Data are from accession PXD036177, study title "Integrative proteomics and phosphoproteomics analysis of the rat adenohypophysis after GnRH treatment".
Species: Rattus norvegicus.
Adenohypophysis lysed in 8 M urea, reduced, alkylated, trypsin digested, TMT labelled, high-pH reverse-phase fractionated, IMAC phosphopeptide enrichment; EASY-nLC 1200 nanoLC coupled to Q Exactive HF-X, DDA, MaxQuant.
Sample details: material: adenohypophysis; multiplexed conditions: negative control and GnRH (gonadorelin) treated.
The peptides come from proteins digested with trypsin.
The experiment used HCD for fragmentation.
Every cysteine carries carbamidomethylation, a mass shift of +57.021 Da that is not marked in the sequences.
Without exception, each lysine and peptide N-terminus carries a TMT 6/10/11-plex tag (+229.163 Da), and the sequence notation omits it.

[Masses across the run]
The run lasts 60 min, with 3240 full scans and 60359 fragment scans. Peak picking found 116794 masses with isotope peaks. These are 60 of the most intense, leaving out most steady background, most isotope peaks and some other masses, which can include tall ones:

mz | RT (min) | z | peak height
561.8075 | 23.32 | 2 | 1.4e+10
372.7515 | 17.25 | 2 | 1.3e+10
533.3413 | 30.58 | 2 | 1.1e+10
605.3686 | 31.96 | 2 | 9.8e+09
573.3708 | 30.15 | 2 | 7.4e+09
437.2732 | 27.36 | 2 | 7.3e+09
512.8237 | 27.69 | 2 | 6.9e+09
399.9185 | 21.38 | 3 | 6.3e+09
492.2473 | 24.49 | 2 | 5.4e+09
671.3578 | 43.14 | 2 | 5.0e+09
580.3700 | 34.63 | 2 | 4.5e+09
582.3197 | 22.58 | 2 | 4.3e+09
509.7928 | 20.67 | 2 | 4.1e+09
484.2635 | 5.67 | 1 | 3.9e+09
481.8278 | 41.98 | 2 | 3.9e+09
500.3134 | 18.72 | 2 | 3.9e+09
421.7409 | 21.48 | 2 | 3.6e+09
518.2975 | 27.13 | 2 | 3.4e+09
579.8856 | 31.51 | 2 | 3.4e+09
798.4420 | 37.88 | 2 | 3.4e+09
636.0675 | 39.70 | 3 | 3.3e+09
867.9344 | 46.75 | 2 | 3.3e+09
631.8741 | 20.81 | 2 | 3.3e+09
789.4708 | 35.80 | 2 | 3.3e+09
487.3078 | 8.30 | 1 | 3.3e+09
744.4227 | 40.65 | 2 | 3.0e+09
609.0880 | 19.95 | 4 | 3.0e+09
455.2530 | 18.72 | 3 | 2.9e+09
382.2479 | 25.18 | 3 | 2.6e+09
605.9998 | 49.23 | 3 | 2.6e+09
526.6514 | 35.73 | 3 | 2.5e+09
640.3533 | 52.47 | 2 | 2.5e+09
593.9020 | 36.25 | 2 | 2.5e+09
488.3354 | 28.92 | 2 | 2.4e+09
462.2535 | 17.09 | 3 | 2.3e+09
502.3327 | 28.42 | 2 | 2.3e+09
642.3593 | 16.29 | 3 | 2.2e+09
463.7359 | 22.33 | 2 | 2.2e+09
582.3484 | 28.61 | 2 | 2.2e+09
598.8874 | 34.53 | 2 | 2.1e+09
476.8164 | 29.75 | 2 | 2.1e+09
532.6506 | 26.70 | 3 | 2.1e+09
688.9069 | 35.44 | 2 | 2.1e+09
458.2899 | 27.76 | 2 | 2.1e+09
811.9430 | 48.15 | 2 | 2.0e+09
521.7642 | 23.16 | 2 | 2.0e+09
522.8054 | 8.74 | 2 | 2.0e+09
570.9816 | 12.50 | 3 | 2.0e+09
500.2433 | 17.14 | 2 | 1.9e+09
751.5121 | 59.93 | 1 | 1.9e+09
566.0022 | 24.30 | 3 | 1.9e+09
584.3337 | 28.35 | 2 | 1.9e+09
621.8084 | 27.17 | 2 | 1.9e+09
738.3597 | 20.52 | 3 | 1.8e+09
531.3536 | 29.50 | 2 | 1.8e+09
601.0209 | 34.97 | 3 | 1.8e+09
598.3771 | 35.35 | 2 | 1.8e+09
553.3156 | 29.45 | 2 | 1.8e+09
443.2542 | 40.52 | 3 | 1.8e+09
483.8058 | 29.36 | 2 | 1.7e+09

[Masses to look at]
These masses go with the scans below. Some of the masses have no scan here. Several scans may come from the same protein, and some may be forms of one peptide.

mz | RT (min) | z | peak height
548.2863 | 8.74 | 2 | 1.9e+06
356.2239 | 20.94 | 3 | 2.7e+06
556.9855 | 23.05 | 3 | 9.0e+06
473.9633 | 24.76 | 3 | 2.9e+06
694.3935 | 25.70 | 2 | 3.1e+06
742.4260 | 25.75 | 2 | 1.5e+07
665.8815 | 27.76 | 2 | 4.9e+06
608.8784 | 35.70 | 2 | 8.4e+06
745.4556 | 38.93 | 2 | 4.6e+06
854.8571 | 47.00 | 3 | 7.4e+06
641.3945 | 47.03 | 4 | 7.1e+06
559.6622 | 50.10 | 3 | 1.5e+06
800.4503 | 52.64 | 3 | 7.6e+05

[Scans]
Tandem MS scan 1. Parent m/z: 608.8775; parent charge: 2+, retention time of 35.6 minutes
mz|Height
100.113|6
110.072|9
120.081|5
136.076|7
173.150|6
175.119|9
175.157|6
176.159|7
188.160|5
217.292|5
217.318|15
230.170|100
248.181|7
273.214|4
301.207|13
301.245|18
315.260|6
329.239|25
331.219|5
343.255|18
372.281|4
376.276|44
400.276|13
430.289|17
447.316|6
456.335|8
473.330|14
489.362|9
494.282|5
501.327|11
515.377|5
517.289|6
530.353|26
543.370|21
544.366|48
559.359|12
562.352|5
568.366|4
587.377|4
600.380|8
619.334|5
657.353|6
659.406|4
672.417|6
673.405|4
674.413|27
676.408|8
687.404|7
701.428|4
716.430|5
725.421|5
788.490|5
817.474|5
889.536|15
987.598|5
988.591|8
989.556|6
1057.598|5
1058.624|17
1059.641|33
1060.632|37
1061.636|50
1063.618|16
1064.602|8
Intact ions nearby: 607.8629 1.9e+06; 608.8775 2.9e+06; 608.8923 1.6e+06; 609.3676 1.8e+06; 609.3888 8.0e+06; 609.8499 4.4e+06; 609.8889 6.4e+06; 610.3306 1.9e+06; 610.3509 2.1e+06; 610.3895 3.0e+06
Identified fragments:
ion	m/z
y1	376.276
y3	530.353
y4	716.430
y5	817.474
b1	301.207
b2	400.276
b3	501.327
b4	687.404
a1	273.214
a2	372.281
a3	473.330
a4	659.406
tag ion	230.170
Ranked matches:
#1 AVTWPGK (0.95)
Source protein: Nesprin-2 (Syne2, A0A8I5ZNW6)

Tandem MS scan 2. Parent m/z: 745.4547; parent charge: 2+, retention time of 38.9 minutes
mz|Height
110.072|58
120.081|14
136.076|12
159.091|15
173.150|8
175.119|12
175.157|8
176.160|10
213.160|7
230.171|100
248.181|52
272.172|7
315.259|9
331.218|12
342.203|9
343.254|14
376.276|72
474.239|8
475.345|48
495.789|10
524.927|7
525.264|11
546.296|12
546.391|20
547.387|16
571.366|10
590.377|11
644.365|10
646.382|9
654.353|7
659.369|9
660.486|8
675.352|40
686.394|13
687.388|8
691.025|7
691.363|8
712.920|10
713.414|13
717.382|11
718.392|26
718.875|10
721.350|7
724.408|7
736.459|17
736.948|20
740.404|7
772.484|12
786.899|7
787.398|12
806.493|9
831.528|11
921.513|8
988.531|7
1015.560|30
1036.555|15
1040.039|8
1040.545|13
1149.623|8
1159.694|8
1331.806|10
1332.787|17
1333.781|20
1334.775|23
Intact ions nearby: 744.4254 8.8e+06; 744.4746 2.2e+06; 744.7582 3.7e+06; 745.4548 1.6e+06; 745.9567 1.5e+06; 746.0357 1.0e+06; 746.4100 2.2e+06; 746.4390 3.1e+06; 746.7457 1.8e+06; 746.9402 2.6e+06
Identified fragments:
ion	m/z
y1	376.276
y2	475.345
y3	590.377
y5	831.528
y8	1159.694
b1	331.218
b5	772.484
b7	1015.560
prec-H2O++	736.459
prec-NH3++	736.948
tag ion	230.171
Ranked matches:
#1 TSQLLQDVK (0.99)
Source protein: Nesprin-2 (Syne2, A0A8I5ZNW6)

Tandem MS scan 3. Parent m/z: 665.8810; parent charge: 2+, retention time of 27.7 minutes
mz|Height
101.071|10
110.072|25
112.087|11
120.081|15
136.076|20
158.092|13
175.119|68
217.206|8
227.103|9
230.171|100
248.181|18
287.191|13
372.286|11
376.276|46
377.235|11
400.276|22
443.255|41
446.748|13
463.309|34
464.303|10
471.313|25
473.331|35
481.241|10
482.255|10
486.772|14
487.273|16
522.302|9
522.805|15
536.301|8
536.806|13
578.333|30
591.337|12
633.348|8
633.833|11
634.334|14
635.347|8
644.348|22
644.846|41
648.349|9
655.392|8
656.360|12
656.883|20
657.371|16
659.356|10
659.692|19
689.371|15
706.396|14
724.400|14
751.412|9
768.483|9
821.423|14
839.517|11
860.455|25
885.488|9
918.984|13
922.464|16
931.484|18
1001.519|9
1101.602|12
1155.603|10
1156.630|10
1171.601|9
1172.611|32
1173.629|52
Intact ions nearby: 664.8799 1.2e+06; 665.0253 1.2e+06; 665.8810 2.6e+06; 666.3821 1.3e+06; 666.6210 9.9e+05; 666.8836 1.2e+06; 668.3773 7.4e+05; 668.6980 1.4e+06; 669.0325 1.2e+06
Identified fragments:
ion	m/z
y1	175.119
y8	860.455
y9	931.484
b1	287.191
b2	400.276
b3	471.313
b5	655.392
b6	768.483
b7	839.517
y1-NH3	158.092
prec-NH3++	657.371
imm(R-NH3)	112.087
tag ion	230.171
Ranked matches:
#1 GIAPSLATSER (0.99)
Source protein: Nesprin-2 (Syne2, A0A8I5ZNW6)
Further peaks fit a co-eluting peptide: RDGVLDSVTDQDSK [z=3] - y1 376.276, y2 463.309, y3 578.333, y4 706.396, y5 821.423, y6 922.464

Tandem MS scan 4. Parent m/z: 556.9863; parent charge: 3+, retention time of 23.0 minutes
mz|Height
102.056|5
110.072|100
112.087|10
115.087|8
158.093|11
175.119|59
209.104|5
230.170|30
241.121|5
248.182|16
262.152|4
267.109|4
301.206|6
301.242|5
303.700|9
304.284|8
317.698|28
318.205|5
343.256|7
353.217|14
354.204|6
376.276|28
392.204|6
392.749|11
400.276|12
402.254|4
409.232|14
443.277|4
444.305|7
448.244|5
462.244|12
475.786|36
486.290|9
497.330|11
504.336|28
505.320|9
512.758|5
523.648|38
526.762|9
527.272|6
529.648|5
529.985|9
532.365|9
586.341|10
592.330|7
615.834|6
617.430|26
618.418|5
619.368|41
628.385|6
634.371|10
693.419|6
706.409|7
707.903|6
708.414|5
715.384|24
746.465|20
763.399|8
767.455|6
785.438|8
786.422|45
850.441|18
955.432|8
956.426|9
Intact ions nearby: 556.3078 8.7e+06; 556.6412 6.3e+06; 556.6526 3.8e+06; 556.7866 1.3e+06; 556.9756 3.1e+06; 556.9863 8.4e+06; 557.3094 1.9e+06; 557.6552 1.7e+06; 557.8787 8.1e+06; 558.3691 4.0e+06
Identified fragments:
ion	m/z
y1	376.276
y2	504.336
y4	746.465
b3	586.341
b4	715.384
b5	786.422
b6++	462.244
b7++	526.762
imm(E)	102.056
imm(H)	110.072
tag ion	230.170
Ranked matches:
#1 NIEEAHEIQK (0.75)
#2 none of these (0.25)
Source protein: Nesprin-2 (Syne2, A0A8I5ZNW6), if the peptide is right

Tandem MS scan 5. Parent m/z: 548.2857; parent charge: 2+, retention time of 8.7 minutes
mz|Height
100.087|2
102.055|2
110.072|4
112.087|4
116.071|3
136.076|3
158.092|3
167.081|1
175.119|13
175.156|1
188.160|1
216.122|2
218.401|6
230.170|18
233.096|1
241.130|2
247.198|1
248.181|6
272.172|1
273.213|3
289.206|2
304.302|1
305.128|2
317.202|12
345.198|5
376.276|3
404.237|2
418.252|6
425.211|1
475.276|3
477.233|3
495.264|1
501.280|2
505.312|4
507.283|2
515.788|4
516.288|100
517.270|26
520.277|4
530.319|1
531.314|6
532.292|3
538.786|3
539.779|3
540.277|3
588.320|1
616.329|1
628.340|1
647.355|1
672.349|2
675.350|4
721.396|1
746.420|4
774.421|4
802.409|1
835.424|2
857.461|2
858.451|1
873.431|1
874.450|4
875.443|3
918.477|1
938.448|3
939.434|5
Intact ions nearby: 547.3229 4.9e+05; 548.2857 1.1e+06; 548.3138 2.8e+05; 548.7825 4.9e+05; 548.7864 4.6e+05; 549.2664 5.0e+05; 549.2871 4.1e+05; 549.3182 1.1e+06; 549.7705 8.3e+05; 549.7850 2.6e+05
Identified fragments:
ion	m/z
y1	175.119
b1	317.202
b2	404.237
b4	588.320
b5	675.350
b6	774.421
y1-NH3	158.092
y2-NH3	305.128
y6-CH4SO	628.340
b7-CH4SO	857.461
a1	289.206
a5	647.355
a6	746.420
prec-CH4SO++	516.288
prec-NH3++	539.779
imm(R-NH3)	112.087
tag ion	230.170
prec-NH3++ M+1	540.277
Ranked matches:
#1 SSPSSVM[+15.9949]R (0.90)
Source protein: Nesprin-2 (Syne2, A0A8I5ZNW6)

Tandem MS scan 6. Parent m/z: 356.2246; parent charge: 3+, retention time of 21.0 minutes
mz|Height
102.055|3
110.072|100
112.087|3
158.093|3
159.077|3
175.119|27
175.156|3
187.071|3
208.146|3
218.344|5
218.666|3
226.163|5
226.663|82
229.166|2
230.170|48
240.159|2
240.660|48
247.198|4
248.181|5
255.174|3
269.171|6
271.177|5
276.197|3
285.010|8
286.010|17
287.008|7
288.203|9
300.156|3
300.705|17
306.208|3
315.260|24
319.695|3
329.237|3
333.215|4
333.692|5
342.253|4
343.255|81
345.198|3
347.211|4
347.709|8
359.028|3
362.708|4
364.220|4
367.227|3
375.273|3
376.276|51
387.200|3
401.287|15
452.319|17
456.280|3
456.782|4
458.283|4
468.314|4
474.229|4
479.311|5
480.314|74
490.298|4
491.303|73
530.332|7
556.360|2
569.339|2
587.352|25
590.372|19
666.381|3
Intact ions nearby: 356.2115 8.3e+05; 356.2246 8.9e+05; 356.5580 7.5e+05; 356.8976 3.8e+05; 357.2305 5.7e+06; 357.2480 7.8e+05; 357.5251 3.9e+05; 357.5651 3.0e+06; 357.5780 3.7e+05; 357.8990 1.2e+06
Identified fragments:
ion	m/z
y1	175.119
y2	288.203
y3	401.287
y4	530.332
y5	587.352
y6++	362.708
b1	343.255
b2	480.314
b2++	240.660
b3++	269.171
b4	666.381
b4++	333.692
y1-NH3	158.093
y2-NH3	271.177
y5-H2O	569.339
a1	315.260
a2	452.319
int GE-CO	159.077
int GE	187.071
int GEI	300.156
imm(E)	102.055
imm(H)	110.072
imm(R-NH3)	112.087
tag ion	230.170
Ranked matches:
#1 LHGEIIR (0.95)
#2 LHGELLR (0.05)
These differ only by I and L, which have the same mass.
Source protein: Nesprin-2 (Syne2, A0A8I5ZNW6)

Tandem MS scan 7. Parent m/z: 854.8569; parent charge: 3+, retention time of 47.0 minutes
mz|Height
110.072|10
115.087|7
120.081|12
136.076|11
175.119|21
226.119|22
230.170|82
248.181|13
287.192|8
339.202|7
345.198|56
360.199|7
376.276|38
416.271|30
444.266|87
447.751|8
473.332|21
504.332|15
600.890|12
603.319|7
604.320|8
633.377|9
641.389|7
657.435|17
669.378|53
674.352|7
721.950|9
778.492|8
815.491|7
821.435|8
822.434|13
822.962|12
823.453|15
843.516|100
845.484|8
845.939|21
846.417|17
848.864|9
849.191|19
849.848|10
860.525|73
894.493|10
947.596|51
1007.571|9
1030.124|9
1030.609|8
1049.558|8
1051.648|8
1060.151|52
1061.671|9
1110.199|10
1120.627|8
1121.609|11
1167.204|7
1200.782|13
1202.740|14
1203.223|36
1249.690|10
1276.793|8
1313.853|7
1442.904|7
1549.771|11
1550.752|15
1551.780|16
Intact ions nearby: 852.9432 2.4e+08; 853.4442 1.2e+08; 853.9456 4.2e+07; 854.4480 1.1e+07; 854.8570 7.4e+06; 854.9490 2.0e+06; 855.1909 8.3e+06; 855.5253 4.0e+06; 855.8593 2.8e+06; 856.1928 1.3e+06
Identified fragments:
ion	m/z
y1	376.276
y2	504.332
y3	633.377
y5	843.516
y6	1200.782
y6++	600.890
y7	1313.853
y7++	657.435
y8	1442.904
y8++	721.950
y9++	778.492
y12++	947.596
y14++	1060.151
b1	345.198
b2	444.266
b4	669.378
b6	894.493
b7	1007.571
b9	1249.690
b11++	860.525
b14++	1030.124
y14-NH3++	1051.648
a2	416.271
prec-H2O+++	848.864
prec-NH3+++	849.191
int PQ	226.119
int PQI	339.202
tag ion	230.170
Ranked matches:
#1 DVPQPQILELKPLEQK (0.99)
Source protein: Nesprin-2 (Syne2, A0A8I5ZNW6)

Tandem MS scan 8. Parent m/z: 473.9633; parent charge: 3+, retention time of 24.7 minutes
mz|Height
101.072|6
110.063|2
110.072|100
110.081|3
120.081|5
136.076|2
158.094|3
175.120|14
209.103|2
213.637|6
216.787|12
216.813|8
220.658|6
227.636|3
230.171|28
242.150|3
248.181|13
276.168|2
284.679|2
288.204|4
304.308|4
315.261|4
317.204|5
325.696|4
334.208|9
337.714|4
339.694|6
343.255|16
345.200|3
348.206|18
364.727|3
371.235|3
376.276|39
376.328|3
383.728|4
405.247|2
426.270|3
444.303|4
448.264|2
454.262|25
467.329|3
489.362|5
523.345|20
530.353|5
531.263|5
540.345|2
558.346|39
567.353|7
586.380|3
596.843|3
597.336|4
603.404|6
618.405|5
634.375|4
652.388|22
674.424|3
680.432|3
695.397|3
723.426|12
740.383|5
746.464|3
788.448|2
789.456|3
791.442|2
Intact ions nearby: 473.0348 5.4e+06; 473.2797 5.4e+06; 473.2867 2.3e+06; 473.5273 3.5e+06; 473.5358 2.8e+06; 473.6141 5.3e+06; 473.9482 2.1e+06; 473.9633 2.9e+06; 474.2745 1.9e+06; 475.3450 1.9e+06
Identified fragments:
ion	m/z
y1	376.276
y2	489.362
y3	618.405
y4	746.464
b1	343.255
b4	674.424
b4++	337.714
y4-H2O++	364.727
a1	315.261
imm(Q)	101.072
imm(H)	110.072
tag ion	230.171
Ranked matches:
#1 LPPHQELK (0.99)
Source protein: Nesprin-2 (Syne2, A0A8I5ZNW6)

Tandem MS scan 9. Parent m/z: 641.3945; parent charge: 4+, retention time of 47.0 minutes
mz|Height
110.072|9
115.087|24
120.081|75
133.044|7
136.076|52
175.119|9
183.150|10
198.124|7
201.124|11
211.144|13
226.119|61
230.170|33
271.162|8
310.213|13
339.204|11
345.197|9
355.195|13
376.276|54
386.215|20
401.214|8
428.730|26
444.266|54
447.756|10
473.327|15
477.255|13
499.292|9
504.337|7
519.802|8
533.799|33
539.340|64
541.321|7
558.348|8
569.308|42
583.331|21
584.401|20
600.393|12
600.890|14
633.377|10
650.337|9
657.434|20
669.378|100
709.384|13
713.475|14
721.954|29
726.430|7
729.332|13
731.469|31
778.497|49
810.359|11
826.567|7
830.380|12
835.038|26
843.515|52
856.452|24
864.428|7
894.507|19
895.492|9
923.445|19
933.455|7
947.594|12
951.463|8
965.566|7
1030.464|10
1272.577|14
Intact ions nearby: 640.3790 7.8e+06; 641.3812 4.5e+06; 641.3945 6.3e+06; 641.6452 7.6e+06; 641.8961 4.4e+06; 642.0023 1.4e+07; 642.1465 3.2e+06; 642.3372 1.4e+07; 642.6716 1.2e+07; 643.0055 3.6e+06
The same neutral mass as scan 7, in a different charge state and at about the same time. The peaks in common include that scan's y2, y3, y5, y6++, y7++, y8++, y9++ and y12++.
Identified fragments:
ion	m/z
y1	376.276
y2	504.337
y3	633.377
y5	843.515
y6++	600.890
y7++	657.434
y8++	721.954
y9++	778.497
y10++	835.038
y12++	947.594
b1	345.197
b2	444.266
b3	541.321
b4	669.378
int PQI	339.204
int ELK	600.393
int LELK	713.475
tag ion	230.170
Ranked matches:
#1 DVPQPQILELKPLEQK (0.99)
Source protein: Nesprin-2 (Syne2, A0A8I5ZNW6)
Further peaks fit a co-eluting peptide: LLQFYAETCPAPER [z=3] - y1 175.119, y3 401.214, y5 569.308, b3 584.401, y6 729.332, b4 731.469, y7 830.380, b6 965.566, y9 1030.464

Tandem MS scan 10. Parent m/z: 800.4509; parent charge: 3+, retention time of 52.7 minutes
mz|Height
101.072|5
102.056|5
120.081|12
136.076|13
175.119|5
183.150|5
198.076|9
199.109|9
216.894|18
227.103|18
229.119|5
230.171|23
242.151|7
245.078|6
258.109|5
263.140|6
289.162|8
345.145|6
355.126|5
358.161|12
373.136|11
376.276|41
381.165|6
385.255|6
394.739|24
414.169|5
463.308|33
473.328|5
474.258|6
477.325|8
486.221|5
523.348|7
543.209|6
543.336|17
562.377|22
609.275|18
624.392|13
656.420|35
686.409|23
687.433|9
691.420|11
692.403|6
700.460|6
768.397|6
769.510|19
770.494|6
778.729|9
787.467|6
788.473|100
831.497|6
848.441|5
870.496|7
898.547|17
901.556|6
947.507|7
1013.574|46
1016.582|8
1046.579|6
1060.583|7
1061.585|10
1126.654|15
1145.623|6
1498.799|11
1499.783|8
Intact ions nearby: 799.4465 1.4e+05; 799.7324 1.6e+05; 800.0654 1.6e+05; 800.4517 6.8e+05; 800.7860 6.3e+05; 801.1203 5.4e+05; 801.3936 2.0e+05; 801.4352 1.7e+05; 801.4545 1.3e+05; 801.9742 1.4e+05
Identified fragments:
ion	m/z
y1	376.276
y2	463.308
y3	562.377
y4	691.420
y5	788.473
y5++	394.739
y6	901.556
y7	1016.582
y8	1145.623
b3	543.336
b4	656.420
b5	769.510
b6	898.547
b7	1013.574
b8	1126.654
b11	1498.799
int PE-CO	199.109
int PE	227.103
int DL	229.119
int LQ	242.151
int ED	245.078
int QE	258.109
int QED-H2O	355.126
int LED	358.161
int QED	373.136
int EDLQ	486.221
imm(Q)	101.072
imm(E)	102.056
tag ion	230.171
Ranked matches:
#1 EAIILEDLQEDLPEVSK (0.99)
Source protein: Nesprin-2 (Syne2, A0A8I5ZNW6)

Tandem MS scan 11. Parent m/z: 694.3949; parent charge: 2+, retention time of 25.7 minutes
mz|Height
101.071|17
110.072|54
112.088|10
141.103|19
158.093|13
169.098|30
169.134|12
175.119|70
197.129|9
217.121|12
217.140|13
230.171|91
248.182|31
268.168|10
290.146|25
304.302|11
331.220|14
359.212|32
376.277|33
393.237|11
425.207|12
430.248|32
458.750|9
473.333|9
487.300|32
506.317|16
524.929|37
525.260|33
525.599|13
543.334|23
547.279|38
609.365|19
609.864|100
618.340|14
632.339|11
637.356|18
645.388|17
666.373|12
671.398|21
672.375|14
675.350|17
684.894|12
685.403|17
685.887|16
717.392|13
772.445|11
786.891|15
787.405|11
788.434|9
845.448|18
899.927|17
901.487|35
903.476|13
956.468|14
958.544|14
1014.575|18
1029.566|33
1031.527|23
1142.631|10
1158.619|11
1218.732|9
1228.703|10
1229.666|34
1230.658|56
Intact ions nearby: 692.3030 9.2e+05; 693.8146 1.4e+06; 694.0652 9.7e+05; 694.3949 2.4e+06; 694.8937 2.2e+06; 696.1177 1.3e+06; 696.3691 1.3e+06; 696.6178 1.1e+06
Identified fragments:
ion	m/z
y1	175.119
y4	487.300
y6	717.392
y7	845.448
y8	958.544
y9	1029.566
b1	359.212
b2	430.248
b3	543.334
b4	671.398
b5	772.445
b6	901.487
b7	1014.575
b8	1142.631
y1-NH3	158.093
a1	331.220
prec-NH3++	685.887
imm(Q)	101.071
imm(R-NH3)	112.088
tag ion	230.171
Ranked matches:
#1 EAIQTEIQAR (0.99)
Source protein: Nesprin-2 (Syne2, A0A8I5ZNW6)

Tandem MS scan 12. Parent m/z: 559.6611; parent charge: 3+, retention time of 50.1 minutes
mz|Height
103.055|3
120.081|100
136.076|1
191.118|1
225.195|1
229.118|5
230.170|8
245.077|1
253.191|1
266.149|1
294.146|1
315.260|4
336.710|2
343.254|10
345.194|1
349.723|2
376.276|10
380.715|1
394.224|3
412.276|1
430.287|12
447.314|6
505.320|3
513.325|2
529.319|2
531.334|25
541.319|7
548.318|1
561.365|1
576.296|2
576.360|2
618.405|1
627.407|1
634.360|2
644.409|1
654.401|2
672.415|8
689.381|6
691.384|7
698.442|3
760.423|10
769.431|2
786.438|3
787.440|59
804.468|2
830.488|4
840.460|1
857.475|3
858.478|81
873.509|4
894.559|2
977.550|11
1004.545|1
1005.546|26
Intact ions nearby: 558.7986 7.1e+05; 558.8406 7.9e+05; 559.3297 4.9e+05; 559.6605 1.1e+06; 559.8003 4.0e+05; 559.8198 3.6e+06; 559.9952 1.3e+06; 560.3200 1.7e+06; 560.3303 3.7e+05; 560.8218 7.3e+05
Identified fragments:
ion	m/z
y1	376.276
y2	447.314
y3	576.360
y4	691.384
y5	804.468
b4	689.381
b5	760.423
b6	873.509
y2-NH3	430.287
y5-NH3	787.440
y5-NH3++	394.224
tag ion	230.170
Ranked matches:
#1 CSVLALLDEAK (0.99)
Source protein: Nesprin-2 (Syne2, A0A8I5ZNW6)

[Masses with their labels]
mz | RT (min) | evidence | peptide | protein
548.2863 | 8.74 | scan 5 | SSPSSVM[+15.9949]R | Syne2
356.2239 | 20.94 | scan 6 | LHGEIIR | Syne2
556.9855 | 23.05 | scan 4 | NIEEAHEIQK (uncertain) | Syne2, if the peptide is right
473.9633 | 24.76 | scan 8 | LPPHQELK | Syne2
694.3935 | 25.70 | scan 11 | EAIQTEIQAR | Syne2
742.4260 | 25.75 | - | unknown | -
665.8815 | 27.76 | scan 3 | GIAPSLATSER | Syne2
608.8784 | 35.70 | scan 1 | AVTWPGK | Syne2
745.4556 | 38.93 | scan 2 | TSQLLQDVK | Syne2
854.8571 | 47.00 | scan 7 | DVPQPQILELKPLEQK | Syne2
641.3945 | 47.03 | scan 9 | DVPQPQILELKPLEQK | Syne2
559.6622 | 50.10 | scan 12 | CSVLALLDEAK | Syne2
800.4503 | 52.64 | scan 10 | EAIILEDLQEDLPEVSK | Syne2

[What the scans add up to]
- Scans 1, 2, 3, 5, 6, 7, 8, 9, 10, 11 and 12: 10 peptides of Nesprin-2 (Syne2, A0A8I5ZNW6). These scans cover residues 491-501, 2794-2804, 2971-2978, 3101-3107, 3485-3501, 3580-3589, 3686-3693, 3974-3982, 4376-4391 and 4590-4596 of its 6900 residues. Scan 4 may belong here too.